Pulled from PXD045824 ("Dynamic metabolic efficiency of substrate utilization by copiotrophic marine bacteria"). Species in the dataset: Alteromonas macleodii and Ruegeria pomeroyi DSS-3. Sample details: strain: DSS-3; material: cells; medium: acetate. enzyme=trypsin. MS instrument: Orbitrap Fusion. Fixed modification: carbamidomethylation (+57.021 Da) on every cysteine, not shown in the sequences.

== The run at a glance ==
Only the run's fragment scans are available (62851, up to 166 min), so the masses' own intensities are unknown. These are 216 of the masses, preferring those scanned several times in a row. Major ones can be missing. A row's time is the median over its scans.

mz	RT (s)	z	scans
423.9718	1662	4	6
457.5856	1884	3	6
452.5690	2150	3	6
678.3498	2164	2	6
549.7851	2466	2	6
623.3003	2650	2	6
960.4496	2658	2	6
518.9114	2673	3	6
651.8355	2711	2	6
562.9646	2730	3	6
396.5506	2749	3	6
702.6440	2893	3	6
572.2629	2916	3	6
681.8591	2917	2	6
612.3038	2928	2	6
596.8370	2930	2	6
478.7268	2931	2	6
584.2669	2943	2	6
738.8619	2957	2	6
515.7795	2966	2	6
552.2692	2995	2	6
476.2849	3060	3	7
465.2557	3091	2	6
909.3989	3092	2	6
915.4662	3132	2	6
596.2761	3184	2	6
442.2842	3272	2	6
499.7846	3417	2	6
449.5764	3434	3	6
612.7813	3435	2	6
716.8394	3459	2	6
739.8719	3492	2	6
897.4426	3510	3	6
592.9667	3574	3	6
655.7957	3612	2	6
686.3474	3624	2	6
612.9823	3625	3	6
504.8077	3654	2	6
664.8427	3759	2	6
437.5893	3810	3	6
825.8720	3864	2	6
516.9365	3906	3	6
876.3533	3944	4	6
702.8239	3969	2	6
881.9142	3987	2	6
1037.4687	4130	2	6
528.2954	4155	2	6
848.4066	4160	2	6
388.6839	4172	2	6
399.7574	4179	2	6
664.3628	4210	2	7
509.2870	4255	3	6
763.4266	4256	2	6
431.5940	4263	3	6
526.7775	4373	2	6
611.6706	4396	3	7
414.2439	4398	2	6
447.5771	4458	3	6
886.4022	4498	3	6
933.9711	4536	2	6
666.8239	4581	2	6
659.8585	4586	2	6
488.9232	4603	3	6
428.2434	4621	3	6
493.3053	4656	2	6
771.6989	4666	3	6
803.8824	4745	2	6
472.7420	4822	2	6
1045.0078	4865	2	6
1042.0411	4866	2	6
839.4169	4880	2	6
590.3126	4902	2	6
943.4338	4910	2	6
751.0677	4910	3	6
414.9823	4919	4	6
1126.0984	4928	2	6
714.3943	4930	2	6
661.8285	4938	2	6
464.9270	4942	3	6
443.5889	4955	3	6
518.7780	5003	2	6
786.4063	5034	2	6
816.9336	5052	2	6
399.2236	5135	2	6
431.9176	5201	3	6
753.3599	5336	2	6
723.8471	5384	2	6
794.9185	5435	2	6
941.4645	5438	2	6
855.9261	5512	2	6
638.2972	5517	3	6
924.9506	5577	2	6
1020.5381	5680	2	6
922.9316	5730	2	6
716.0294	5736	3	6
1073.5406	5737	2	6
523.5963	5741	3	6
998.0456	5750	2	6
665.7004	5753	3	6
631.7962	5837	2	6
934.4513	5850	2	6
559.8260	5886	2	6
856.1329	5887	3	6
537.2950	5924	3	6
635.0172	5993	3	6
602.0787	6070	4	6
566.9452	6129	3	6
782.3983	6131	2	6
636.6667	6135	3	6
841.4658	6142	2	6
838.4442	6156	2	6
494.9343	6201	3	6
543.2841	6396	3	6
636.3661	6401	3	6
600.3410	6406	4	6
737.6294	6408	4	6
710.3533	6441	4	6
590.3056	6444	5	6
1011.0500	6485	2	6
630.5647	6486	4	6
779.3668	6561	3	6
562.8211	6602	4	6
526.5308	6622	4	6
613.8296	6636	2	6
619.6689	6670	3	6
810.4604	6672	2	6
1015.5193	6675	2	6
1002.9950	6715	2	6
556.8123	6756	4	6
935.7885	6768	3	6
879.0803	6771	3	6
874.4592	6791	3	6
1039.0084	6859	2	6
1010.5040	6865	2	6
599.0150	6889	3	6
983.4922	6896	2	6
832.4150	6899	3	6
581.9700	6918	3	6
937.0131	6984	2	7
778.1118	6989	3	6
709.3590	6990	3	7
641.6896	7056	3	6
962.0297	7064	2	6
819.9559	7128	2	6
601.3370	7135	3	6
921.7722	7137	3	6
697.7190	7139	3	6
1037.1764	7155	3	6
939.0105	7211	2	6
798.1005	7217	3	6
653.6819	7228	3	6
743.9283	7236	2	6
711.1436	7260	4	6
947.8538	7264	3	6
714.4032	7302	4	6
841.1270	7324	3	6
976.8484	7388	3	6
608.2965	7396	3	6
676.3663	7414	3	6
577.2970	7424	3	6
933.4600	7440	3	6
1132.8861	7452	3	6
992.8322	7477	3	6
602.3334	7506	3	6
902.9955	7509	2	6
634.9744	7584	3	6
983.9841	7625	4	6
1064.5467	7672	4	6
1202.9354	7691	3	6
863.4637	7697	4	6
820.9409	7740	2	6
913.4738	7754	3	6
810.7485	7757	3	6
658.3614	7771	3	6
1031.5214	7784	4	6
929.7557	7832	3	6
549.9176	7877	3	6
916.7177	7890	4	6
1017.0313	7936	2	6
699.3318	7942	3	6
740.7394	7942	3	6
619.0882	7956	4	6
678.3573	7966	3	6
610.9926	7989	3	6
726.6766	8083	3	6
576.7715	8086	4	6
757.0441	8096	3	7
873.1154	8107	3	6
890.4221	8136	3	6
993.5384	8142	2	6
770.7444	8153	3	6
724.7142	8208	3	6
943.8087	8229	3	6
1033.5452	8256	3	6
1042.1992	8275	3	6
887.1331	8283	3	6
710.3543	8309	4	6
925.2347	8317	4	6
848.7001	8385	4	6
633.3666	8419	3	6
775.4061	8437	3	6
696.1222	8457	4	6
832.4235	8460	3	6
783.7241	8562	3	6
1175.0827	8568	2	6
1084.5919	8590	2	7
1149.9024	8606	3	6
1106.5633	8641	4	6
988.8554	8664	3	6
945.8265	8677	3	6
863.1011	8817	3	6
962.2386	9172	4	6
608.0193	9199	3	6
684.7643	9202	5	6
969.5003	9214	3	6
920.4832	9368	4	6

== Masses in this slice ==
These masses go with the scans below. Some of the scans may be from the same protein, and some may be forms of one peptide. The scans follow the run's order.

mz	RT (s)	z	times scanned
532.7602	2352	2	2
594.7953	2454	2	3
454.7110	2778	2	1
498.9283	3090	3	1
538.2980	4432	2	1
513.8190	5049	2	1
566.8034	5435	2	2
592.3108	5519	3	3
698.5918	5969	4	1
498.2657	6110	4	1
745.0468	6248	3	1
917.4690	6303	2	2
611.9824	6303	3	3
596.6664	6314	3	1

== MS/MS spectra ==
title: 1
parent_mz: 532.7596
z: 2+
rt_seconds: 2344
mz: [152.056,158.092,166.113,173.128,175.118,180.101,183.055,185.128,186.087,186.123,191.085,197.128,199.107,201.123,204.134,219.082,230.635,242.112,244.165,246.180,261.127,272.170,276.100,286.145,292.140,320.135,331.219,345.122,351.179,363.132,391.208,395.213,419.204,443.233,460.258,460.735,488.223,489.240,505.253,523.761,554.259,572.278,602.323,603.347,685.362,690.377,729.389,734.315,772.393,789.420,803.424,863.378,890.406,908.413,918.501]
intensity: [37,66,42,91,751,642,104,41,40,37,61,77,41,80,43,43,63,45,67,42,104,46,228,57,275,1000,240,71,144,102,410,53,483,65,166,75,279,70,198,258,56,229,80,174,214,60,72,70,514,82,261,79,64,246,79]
Annotation: 175.118 y1; 331.219 y2; 460.258 y3; 789.420 y6; 395.213 y6 2+; 460.735 y7 2+; 489.240 y8 2+; 276.100 b3; 363.132 b4; 890.406 b8; 158.092 y1-NH3; 443.233 y3-NH3; 572.278 y4-NH3; 685.362 y5-NH3; 772.393 y6-NH3; 345.122 b4-H2O; 523.761 precursor-H2O 2+
Top candidate: SGMSLEERR
Match confidence: almost certain, 99%

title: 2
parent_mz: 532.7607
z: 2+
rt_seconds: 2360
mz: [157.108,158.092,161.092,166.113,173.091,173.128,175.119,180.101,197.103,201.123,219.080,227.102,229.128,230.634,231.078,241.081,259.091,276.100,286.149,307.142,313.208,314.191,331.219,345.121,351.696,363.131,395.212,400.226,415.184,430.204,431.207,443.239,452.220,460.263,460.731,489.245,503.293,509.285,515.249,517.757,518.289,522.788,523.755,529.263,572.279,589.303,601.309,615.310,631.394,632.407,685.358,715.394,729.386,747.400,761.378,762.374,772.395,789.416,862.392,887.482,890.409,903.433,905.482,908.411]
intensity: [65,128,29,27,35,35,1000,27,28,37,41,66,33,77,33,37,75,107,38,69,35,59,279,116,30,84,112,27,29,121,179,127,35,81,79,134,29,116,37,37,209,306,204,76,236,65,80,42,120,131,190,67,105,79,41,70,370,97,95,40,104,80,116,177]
Same precursor as scan 1 and at about the same time. Recurring here: that scan's b8, y1, y2, y3, y6, y6 2+, y7 2+ and y8 2+.
Annotation: 175.119 y1; 331.219 y2; 460.263 y3; 589.303 y4; 351.696 y5 2+; 789.416 y6; 395.212 y6 2+; 460.731 y7 2+; 489.245 y8 2+; 276.100 b3; 363.131 b4; 890.409 b8; 157.108 y1-H2O; 158.092 y1-NH3; 313.208 y2-H2O; 314.191 y2-NH3; 443.239 y3-NH3; 572.279 y4-NH3; 286.149 y4-H2O 2+; 685.358 y5-NH3; 772.395 y6-NH3; 903.433 y7-NH3; 452.220 y7-NH3 2+; 345.121 b4-H2O; 523.755 precursor-H2O 2+; 173.128 SL-CO internal; 201.123 SL internal; 219.080 MS internal; 241.081 EE-H2O internal; 259.091 EE internal
Top candidate: SGMSLEERR
Match confidence: almost certain, 99%

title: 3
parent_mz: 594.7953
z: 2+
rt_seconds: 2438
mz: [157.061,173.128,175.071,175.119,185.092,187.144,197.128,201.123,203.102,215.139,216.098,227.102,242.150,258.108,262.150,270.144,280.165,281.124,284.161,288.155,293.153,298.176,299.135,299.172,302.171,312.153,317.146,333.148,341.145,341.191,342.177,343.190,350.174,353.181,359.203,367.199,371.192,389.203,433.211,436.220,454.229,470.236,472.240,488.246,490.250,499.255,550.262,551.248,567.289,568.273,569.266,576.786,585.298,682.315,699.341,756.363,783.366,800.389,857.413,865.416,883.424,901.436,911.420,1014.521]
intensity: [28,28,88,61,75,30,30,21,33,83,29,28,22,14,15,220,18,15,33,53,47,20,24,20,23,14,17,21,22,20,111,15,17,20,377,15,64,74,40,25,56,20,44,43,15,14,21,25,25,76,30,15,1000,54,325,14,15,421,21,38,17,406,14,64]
Annotation: 175.119 y1; 262.150 y2; 359.203 y3; 488.246 y4; 585.298 y5; 293.153 y5 2+; 699.341 y6; 350.174 y6 2+; 800.389 y7; 901.436 y8; 1014.521 y9; 175.071 b2; 288.155 b3; 389.203 b4; 490.250 b5; 341.191 y3-H2O; 342.177 y3-NH3; 470.236 y4-H2O; 567.289 y5-H2O; 568.273 y5-NH3; 682.315 y6-NH3; 783.366 y7-NH3; 883.424 y8-H2O; 499.255 y9-NH3 2+; 157.061 b2-H2O; 270.144 b3-H2O; 371.192 b4-H2O; 472.240 b5-H2O; 173.128 SL-CO internal; 185.092 PS internal; 187.144 LT-CO internal; 197.128 LT-H2O internal; 201.123 SL internal; 203.102 TT internal; 215.139 LT internal; 216.098 TN internal; 227.102 PE internal; 284.161 SLT-H2O internal; 299.135 TTN-H2O internal; 302.171 SLT internal; 317.146 TTN internal; 341.145 NPE internal
Top candidate: SSLTTNPEPSR
Match confidence: almost certain, 99%

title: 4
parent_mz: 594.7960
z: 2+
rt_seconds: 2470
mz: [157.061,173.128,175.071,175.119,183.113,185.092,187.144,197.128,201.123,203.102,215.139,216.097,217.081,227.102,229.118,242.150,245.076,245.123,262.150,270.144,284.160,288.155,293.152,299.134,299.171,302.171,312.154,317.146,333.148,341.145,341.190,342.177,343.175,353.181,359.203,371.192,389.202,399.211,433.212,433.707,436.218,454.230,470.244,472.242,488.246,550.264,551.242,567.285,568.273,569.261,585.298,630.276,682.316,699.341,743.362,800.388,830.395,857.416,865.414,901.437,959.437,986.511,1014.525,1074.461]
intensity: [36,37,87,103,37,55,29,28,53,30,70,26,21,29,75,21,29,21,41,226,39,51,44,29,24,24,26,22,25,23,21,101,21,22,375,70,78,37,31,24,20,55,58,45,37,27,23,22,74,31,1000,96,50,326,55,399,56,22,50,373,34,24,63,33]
The same precursor as scan 3. Shared peaks include scan 3's y3, y4, y5, y5 2+, y6, y7, y8 and y9.
Annotation: 175.119 y1; 262.150 y2; 359.203 y3; 488.246 y4; 585.298 y5; 293.152 y5 2+; 699.341 y6; 800.388 y7; 901.437 y8; 1014.525 y9; 175.071 b2; 288.155 b3; 389.202 b4; 830.395 b8; 245.123 y2-NH3; 341.190 y3-H2O; 342.177 y3-NH3; 567.285 y5-H2O; 568.273 y5-NH3; 682.316 y6-NH3; 157.061 b2-H2O; 270.144 b3-H2O; 371.192 b4-H2O; 472.242 b5-H2O; 173.128 SL-CO internal; 183.113 SL-H2O internal; 185.092 PS internal; 187.144 LT-CO internal; 197.128 LT-H2O internal; 201.123 SL internal; 203.102 TT internal; 215.139 LT internal; 216.097 TN internal; 227.102 PE internal; 284.160 SLT-H2O internal; 299.134 TTN-H2O internal; 302.171 SLT internal; 317.146 TTN internal; 341.145 NPE internal
Top candidate: SSLTTNPEPSR
Match confidence: almost certain, 99%
Likely also present: LDESLCAHSR [z=2] - 229.118 b2; 399.211 y3; 470.244 y4; 630.276 y5; 743.362 y6; 959.437 y8; 1074.461 y9

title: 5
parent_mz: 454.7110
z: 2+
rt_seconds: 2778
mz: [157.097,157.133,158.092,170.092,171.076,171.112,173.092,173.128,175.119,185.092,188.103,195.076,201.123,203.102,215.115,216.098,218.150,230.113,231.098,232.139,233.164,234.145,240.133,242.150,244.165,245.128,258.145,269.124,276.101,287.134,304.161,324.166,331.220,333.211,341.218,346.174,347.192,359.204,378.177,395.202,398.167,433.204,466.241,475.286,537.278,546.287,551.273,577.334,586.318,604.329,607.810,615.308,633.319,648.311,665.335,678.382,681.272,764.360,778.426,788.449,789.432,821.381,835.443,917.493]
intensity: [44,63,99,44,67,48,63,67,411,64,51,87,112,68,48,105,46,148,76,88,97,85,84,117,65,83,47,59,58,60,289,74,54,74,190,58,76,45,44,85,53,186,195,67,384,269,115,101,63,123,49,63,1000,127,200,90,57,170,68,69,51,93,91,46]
Compared with scan 1, this peptide measures about 156.10 Da lighter. Shared peaks include that scan's b3 and y1. Shifted by that mass: that scan's y3 to 304.161 (y2 here), y6 to 633.319 (y5 here).
Annotation: 175.119 y1; 304.161 y2; 433.204 y3; 546.287 y4; 633.319 y5; 764.360 y6; 821.381 y7; 276.101 b3; 158.092 y1-NH3; 287.134 y2-NH3; 615.308 y5-H2O
Top candidate: SGMSLEER
Match confidence: almost certain, 99%
Likely also present: GGTTEEAIEKAEK [z=3] - 216.098 b3; 347.192 y3; 475.286 y4; 604.329 y5; 788.449 y7; 917.493 y8

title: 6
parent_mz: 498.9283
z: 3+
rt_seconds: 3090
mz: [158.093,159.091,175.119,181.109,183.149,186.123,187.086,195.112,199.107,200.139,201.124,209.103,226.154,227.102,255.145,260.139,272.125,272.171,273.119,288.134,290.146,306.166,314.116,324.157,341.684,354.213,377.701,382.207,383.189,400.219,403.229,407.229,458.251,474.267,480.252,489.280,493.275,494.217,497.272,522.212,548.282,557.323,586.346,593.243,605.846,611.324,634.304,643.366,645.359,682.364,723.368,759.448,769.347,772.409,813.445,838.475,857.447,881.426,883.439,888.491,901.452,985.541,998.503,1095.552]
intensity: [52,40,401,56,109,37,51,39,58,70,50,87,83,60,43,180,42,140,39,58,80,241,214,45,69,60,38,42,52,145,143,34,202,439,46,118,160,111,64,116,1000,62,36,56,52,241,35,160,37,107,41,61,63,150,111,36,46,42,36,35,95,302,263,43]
Annotation: 175.119 y1; 272.171 y2; 458.251 y3; 586.346 y4; 643.366 y5; 772.409 y6; 901.452 y7; 998.503 y8; 1095.552 y9; 548.282 y9 2+; 634.304 y11 2+; 400.219 b4; 497.272 b5; 723.368 b7; 158.093 y1-NH3; 255.145 y2-NH3; 377.701 y6-H2O 2+; 883.439 y7-H2O; 382.207 b4-H2O; 383.189 b4-NH3; 186.123 GK internal; 195.112 PP internal; 199.107 PE-CO internal; 227.102 PE internal; 272.125 VGD internal; 324.157 PPE internal; 159.091 imm(W)
Top candidate: KVGDPPEEGKWPR
Match confidence: almost certain, 99%

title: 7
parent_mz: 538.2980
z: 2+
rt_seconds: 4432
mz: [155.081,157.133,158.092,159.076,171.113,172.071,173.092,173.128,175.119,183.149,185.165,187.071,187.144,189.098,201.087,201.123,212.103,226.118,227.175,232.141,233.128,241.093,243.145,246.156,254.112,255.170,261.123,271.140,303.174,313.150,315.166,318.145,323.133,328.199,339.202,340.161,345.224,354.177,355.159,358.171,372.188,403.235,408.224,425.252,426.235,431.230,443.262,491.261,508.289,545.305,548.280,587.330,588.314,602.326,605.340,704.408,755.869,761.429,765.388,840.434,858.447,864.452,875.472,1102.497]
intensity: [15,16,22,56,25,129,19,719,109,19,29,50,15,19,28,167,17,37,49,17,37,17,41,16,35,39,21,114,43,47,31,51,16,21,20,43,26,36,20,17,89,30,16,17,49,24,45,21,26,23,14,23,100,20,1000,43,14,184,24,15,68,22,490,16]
Annotation: 175.119 y1; 345.224 y3; 508.289 y4; 605.340 y5; 303.174 y5 2+; 704.408 y6; 761.429 y7; 875.472 y8; 201.123 b2; 315.166 b3; 372.188 b4; 158.092 y1-NH3; 328.199 y3-NH3; 491.261 y4-NH3; 588.314 y5-NH3; 858.447 y8-NH3; 354.177 b4-H2O; 355.159 b4-NH3; 173.128 a2; 171.113 GL internal; 172.071 NG internal; 233.128 PY-CO internal; 261.123 PY internal; 271.140 NGV internal; 318.145 PYG internal; 431.230 PYGL internal
Top candidate: SINGVPYGLR
Match confidence: almost certain, 99%

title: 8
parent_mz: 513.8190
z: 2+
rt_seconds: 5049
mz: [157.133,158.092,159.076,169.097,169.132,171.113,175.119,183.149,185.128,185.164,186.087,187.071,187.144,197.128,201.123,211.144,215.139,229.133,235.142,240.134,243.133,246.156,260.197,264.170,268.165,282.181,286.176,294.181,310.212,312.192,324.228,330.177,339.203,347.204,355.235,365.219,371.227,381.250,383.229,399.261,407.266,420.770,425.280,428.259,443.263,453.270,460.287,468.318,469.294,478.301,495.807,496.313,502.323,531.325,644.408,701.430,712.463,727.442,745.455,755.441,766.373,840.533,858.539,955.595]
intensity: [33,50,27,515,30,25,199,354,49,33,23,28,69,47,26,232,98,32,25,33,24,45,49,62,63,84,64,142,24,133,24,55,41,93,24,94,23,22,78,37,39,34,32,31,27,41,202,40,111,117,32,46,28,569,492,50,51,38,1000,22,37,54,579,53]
Annotation: 175.119 y1; 246.156 y2; 347.204 y3; 460.287 y4; 531.325 y5; 644.408 y6; 745.455 y7; 858.539 y8; 955.595 y9; 478.301 y9 2+; 169.097 b2; 282.181 b3; 383.229 b4; 496.313 b5; 158.092 y1-NH3; 229.133 y2-NH3; 330.177 y3-NH3; 443.263 y4-NH3; 727.442 y7-H2O; 840.533 y8-H2O; 420.770 y8-H2O 2+; 469.294 y9-H2O 2+; 264.170 b3-H2O; 365.219 b4-H2O; 355.235 a4; 468.318 a5; 157.133 LA-CO internal; 183.149 PL-CO internal; 185.128 LA internal; 187.144 LT-CO internal; 197.128 LT-H2O internal; 211.144 PL internal; 215.139 LT internal; 268.165 TLA-H2O internal; 286.176 TLA internal; 294.181 PLT-H2O internal; 312.192 PLT internal; 399.261 LTLA internal
Top candidate: APLTLALTAR
Match confidence: almost certain, 99%

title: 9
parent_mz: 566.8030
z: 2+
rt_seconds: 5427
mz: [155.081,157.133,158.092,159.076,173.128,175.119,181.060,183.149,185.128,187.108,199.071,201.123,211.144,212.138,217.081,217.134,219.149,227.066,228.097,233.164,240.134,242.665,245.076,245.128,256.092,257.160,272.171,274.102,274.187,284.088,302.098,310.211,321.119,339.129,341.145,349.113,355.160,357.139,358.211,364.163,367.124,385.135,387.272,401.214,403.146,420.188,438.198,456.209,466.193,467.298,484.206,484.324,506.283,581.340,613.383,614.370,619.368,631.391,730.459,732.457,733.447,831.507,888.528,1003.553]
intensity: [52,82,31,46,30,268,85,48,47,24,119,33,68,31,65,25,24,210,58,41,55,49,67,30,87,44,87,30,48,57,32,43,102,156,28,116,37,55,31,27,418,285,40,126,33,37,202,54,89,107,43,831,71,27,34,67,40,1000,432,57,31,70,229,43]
Annotation: 175.119 y1; 274.187 y2; 387.272 y3; 484.324 y4; 631.391 y5; 730.459 y6; 831.507 y7; 888.528 y8; 1003.553 y9; 245.076 b2; 302.098 b3; 403.146 b4; 158.092 y1-NH3; 257.160 y2-NH3; 467.298 y4-NH3; 614.370 y5-NH3; 227.066 b2-H2O; 284.088 b3-H2O; 385.135 b4-H2O; 484.206 b5-H2O; 217.081 a2; 274.102 a3; 159.076 GT internal; 173.128 TV-CO internal; 183.149 PL-CO internal; 201.123 TV internal; 211.144 PL internal; 217.134 FP-CO internal; 245.128 FP internal; 310.211 PLV internal; 358.211 FPL internal
Top candidate: EDGTVFPLVR
Match confidence: almost certain, 99%

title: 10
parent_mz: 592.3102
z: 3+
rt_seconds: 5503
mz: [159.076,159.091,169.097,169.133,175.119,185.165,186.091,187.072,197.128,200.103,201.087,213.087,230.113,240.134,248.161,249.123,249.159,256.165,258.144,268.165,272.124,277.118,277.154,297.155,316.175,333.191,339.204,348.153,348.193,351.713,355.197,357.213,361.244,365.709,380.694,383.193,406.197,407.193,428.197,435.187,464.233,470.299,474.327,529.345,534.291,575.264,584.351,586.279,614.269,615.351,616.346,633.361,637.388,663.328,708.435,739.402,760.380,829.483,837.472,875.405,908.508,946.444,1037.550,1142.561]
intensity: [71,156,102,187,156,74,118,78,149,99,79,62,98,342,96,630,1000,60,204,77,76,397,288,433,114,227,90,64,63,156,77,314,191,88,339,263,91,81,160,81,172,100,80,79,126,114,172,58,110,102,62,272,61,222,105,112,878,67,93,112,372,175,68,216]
Annotation: 333.191 y2; 464.233 y3; 663.328 y5; 760.380 y6; 380.694 y6 2+; 875.405 y7; 946.444 y8; 1142.561 y10; 277.154 b2; 406.197 b3; 534.291 b4; 633.361 b5; 365.709 b6 2+; 829.483 b7; 575.264 y4-NH3; 615.351 b5-H2O; 249.159 a2; 159.076 AD-CO internal; 169.097 PA internal; 169.133 VP-CO internal; 187.072 AD internal; 197.128 VP internal; 200.103 AQ internal; 213.087 DP internal; 240.134 EK-H2O internal; 258.144 EK internal; 268.165 PVA internal; 297.155 PAQ internal; 339.204 EKV-H2O internal; 357.213 EKV internal; 383.193 PVAD internal; 428.197 PAQM internal; 470.299 IEKV internal; 159.091 imm(W)
Top candidate: YIEKVPVADPAQMWK
Match confidence: almost certain, 99%

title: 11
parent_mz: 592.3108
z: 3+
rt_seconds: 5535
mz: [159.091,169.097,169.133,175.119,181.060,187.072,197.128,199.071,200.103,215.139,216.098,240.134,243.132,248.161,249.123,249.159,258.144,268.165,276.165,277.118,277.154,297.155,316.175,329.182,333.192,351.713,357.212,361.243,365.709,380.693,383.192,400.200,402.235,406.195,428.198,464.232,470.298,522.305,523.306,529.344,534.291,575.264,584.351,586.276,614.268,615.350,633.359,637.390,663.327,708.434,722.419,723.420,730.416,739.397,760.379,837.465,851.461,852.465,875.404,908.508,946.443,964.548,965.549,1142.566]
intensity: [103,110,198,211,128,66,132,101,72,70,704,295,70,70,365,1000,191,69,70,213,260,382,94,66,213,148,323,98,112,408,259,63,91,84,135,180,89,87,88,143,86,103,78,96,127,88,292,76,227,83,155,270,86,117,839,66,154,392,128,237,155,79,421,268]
The same precursor as scan 10. Recurring here: scan 10's y2, y3, y5, y6, y6 2+, y7, y8 and y10.
Annotation: 333.192 y2; 464.232 y3; 663.327 y5; 760.379 y6; 380.693 y6 2+; 875.404 y7; 946.443 y8; 1142.566 y10; 277.154 b2; 406.195 b3; 534.291 b4; 633.359 b5; 730.416 b6; 365.709 b6 2+; 575.264 y4-NH3; 615.350 b5-H2O; 249.159 a2; 268.165 PVA internal; 297.155 PAQ internal; 357.212 EKV internal; 383.192 PVAD internal; 428.198 PAQM internal; 470.298 IEKV internal; 159.091 imm(W)
Top candidate: YIEKVPVADPAQMWK
Match confidence: almost certain, 99%

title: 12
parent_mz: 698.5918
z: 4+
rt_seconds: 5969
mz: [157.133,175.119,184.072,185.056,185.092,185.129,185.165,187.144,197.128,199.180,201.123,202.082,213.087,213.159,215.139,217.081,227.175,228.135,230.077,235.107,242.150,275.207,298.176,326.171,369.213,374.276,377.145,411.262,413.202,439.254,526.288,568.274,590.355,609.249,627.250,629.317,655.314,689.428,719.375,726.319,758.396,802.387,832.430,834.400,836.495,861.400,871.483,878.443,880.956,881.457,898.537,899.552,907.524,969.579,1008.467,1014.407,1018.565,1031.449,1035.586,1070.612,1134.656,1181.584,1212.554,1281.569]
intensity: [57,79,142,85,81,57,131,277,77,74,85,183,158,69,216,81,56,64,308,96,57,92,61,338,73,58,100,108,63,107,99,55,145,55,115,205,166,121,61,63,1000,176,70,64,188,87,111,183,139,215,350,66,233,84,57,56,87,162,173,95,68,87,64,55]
Annotation: 275.207 y2; 374.276 y3; 590.355 y5; 836.495 y7; 907.524 y8; 1035.586 y9; 1134.656 y10; 832.430 y15 2+; 880.956 y16 2+; 230.077 b2; 377.145 b3; 1031.449 b9; 1018.565 y9-NH3; 202.082 a2; 881.457 y16 2+ isotope
Top candidate: NDFSGRPEQPPSESEVQAFVSEVKK
Match confidence: almost certain, 99%

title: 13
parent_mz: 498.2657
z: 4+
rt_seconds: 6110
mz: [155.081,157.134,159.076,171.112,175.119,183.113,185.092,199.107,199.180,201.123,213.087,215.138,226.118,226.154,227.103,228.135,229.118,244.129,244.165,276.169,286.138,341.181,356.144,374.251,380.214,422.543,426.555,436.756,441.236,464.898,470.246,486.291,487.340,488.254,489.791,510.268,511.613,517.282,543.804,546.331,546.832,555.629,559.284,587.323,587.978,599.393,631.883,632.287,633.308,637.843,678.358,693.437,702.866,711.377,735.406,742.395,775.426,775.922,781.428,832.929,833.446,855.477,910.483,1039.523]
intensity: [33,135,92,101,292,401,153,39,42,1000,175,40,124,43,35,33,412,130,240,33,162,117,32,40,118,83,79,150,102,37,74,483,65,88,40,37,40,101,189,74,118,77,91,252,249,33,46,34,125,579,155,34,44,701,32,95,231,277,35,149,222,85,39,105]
Annotation: 175.119 y1; 380.214 y6 2+; 436.756 y7 2+; 486.291 y8 2+; 543.804 y9 2+; 587.323 y10 2+; 637.843 y11 2+; 711.377 y12 2+; 775.426 y13 2+; 517.282 y13 3+; 555.629 y14 3+; 587.978 y15 3+; 441.236 y15 4+; 229.118 b2; 742.395 y6-NH3; 855.477 y7-NH3; 702.866 y12-NH3 2+; 201.123 a2; 185.092 DP-CO internal; 213.087 DP internal; 228.135 LN internal; 244.129 DK internal; 276.169 KF internal; 341.181 PDK internal; 775.922 y13 2+ isotope
Top candidate: LDPDKFTSDVLNSVQRR
Match confidence: almost certain, 99%

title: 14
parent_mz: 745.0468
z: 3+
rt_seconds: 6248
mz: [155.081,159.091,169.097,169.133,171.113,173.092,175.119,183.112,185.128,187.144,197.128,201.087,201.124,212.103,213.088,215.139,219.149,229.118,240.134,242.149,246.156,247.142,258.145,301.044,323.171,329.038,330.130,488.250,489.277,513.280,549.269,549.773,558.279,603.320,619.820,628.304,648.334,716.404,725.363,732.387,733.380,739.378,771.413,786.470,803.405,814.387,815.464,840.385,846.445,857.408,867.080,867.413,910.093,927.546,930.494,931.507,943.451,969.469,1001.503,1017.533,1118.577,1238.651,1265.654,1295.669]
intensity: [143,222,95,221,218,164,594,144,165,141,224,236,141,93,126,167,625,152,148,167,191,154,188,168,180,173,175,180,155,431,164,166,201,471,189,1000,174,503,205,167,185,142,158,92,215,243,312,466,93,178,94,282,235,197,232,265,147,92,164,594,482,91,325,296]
Annotation: 175.119 y1; 489.277 y4; 603.320 y5; 716.404 y6; 815.464 y7; 930.494 y8; 1017.533 y9; 1118.577 y10; 1265.654 y11; 803.405 y14 2+; 513.280 b4; 628.304 b5; 725.363 b6; 840.385 b7; 558.279 b9 2+; 549.269 b9-H2O 2+; 739.378 precursor-NH3 3+; 201.124 LD-CO internal; 213.088 DP internal; 229.118 LD internal; 488.250 PDKF internal; 549.773 b9-H2O 2+ isotope
Top candidate: DQRLDPDKFTSDVLNSVQR
Match confidence: almost certain, 99%

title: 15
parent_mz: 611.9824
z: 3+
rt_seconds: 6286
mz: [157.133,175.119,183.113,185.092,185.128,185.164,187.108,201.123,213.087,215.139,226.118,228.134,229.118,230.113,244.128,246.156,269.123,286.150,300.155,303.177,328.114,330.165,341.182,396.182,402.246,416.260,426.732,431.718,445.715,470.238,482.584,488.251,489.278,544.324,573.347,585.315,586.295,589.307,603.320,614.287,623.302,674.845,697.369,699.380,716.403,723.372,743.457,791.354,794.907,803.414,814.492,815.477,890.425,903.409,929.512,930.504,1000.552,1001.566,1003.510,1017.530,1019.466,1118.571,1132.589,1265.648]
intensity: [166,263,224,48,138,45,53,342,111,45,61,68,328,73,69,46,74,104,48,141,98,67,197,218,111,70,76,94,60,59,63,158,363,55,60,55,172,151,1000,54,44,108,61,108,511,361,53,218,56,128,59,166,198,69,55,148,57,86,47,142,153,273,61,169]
Against scan 13, this peptide measures about 156.11 Da lighter. The peaks in common include that scan's b2 and y1. Shifted by that mass, divided by the ion's charge: scan 13's y13 2+ to 697.369 (y12 2+ here).
Annotation: 175.119 y1; 303.177 y2; 402.246 y3; 489.278 y4; 603.320 y5; 716.403 y6; 815.477 y7; 930.504 y8; 1017.530 y9; 1118.571 y10; 1265.648 y11; 697.369 y12 2+; 803.414 y14 2+; 229.118 b2; 1019.466 b9; 286.150 y2-NH3; 585.315 y5-H2O; 586.295 y5-NH3; 699.380 y6-NH3; 794.907 y14-NH3 2+; 201.123 a2; 185.092 DP-CO internal; 187.108 SV internal; 213.087 DP internal; 228.134 LN internal; 244.128 DK internal; 328.114 DPD internal; 341.182 PDK internal; 488.251 PDKF internal
Top candidate: LDPDKFTSDVLNSVQR
Match confidence: almost certain, 99%

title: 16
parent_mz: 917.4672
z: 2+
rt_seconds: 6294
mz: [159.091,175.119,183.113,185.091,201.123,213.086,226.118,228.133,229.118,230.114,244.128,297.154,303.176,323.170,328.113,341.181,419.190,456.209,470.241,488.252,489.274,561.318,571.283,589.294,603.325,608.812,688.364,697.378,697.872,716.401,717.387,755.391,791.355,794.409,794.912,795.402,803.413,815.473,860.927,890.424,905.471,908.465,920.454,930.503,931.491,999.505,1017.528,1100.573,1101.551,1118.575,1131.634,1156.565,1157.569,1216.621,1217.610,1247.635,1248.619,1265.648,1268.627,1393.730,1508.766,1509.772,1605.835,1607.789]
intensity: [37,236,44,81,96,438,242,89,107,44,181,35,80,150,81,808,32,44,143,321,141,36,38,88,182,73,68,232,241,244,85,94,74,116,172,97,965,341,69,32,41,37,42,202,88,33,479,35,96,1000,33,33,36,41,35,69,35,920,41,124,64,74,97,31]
The same neutral mass as scan 15, in a different charge state and at about the same time. The peaks in common include scan 15's y6, y7, y8, y9, y10, y11, y12 2+ and y14 2+.
Annotation: 175.119 y1; 303.176 y2; 489.274 y4; 603.325 y5; 716.401 y6; 815.473 y7; 930.503 y8; 1017.528 y9; 1118.575 y10; 1265.648 y11; 1393.730 y12; 697.378 y12 2+; 1508.766 y13; 1605.835 y14; 803.413 y14 2+; 860.927 y15 2+; 229.118 b2; 999.505 y9-H2O; 1100.573 y10-H2O; 1101.551 y10-NH3; 1247.635 y11-H2O; 1248.619 y11-NH3; 688.364 y12-H2O 2+; 794.409 y14-H2O 2+; 794.912 y14-NH3 2+; 201.123 a2; 908.465 precursor-H2O 2+; 185.091 DP-CO internal; 213.086 DP internal; 228.133 LN internal; 244.128 DK internal; 328.113 DPD internal; 341.181 PDK internal; 456.209 DPDK internal; 488.252 PDKF internal; 589.294 PDKFT internal; 1509.772 y13 isotope
Top candidate: LDPDKFTSDVLNSVQR
Match confidence: almost certain, 99%

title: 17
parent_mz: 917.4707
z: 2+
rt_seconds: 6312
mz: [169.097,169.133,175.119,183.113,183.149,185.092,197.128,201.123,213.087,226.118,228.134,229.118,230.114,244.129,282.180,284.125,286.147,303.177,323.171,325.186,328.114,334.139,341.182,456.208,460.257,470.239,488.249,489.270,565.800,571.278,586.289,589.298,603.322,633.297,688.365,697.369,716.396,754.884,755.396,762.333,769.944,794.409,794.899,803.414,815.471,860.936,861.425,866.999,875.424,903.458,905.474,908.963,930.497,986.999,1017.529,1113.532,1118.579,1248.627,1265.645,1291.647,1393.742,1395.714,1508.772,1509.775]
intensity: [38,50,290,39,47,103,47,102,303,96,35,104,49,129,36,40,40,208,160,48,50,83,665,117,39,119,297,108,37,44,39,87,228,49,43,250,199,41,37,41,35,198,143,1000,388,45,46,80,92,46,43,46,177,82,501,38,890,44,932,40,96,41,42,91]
The same neutral mass as scan 15, in a different charge state and at about the same time. The peaks in common include scan 15's y6, y7, y8, y9, y10, y11, y12 2+ and y14 2+.
Annotation: 175.119 y1; 303.177 y2; 603.322 y5; 716.396 y6; 815.471 y7; 930.497 y8; 1017.529 y9; 1118.579 y10; 1265.645 y11; 1393.742 y12; 697.369 y12 2+; 1508.772 y13; 754.884 y13 2+; 803.414 y14 2+; 860.936 y15 2+; 229.118 b2; 286.147 y2-NH3; 586.289 y5-NH3; 1248.627 y11-NH3; 688.365 y12-H2O 2+; 794.409 y14-H2O 2+; 794.899 y14-NH3 2+; 201.123 a2; 908.963 precursor-NH3 2+; 185.092 DP-CO internal; 213.087 DP internal; 228.134 LN internal; 244.129 DK internal; 328.114 DPD internal; 341.182 PDK internal; 456.208 DPDK internal; 488.249 PDKF internal; 589.298 PDKFT internal
Top candidate: LDPDKFTSDVLNSVQR
Match confidence: almost certain, 99%

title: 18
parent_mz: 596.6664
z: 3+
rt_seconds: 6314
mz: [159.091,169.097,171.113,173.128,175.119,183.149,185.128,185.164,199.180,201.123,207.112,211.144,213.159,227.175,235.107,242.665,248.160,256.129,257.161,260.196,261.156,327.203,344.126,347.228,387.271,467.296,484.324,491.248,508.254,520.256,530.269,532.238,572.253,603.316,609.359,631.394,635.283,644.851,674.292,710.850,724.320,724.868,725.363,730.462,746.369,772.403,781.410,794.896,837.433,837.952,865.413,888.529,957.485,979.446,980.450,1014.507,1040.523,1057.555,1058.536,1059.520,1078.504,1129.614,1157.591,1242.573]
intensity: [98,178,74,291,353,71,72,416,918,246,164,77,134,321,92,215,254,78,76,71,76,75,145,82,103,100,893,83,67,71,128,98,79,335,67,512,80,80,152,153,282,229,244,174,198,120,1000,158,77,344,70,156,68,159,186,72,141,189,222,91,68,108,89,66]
Compared with scan 9, the neutral mass is about 655.39 Da heavier. Shared peaks include that scan's y1, y3, y4, y5, y6 and y8. Moved by the same mass: scan 9's b3 to 957.485 (b8 here), b4 to 1058.536 (b9 here).
Annotation: 175.119 y1; 387.271 y3; 484.324 y4; 242.665 y4 2+; 631.394 y5; 730.462 y6; 888.529 y8; 644.851 y11 2+; 724.868 y12 2+; 781.410 y13 2+; 837.952 y14 2+; 227.175 b2; 957.485 b8; 1058.536 b9; 1157.591 b10; 257.161 y2-NH3; 467.296 y4-NH3; 772.403 y13-H2O 2+; 1040.523 b9-H2O; 199.180 a2; 173.128 TV-CO internal; 183.149 PL-CO internal; 185.164 LV-CO internal; 201.123 TV internal; 211.144 PL internal; 213.159 LV internal; 725.363 y12 2+ isotope
Top candidate: LLLCREDGTVFPLVR
Match confidence: almost certain, 99%

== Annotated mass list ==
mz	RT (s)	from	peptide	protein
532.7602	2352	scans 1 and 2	SGMSLEERR	Uncharacterized protein (Q5LPX3)
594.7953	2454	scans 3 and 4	SSLTTNPEPSR	Oligopeptide/dipeptide ABC transporter, permease protein (Q5LLY9)
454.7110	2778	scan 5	SGMSLEER	Uncharacterized protein (Q5LPX3)
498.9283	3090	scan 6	KVGDPPEEGKWPR	Uncharacterized protein (Q5LPX3)
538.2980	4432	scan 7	SINGVPYGLR	Uncharacterized protein (Q5LPX3)
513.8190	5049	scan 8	APLTLALTAR	Uncharacterized protein (Q5LPX3)
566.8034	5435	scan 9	EDGTVFPLVR	Uncharacterized protein (Q5LPX3)
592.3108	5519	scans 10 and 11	YIEKVPVADPAQMWK	Uncharacterized protein (Q5LPX3)
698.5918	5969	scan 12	NDFSGRPEQPPSESEVQAFVSEVKK	Uncharacterized protein (Q5LPX3)
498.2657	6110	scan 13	LDPDKFTSDVLNSVQRR	Uncharacterized protein (Q5LPX3)
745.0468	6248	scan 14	DQRLDPDKFTSDVLNSVQR	Uncharacterized protein (Q5LPX3)
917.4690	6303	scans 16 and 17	LDPDKFTSDVLNSVQR	Uncharacterized protein (Q5LPX3)
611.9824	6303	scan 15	LDPDKFTSDVLNSVQR	Uncharacterized protein (Q5LPX3)
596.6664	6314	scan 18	LLLCREDGTVFPLVR	Uncharacterized protein (Q5LPX3)

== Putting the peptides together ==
- Scans 1, 2, 5, 6, 7, 8, 9, 10, 11, 12, 13, 14, 15, 16, 17 and 18: 12 peptides of Uncharacterized protein (SPO2723, Q5LPX3). These scans cover residues 161-185, 199-218, 276-299, 331-340, 357-381 and 465-477 of its 518 residues.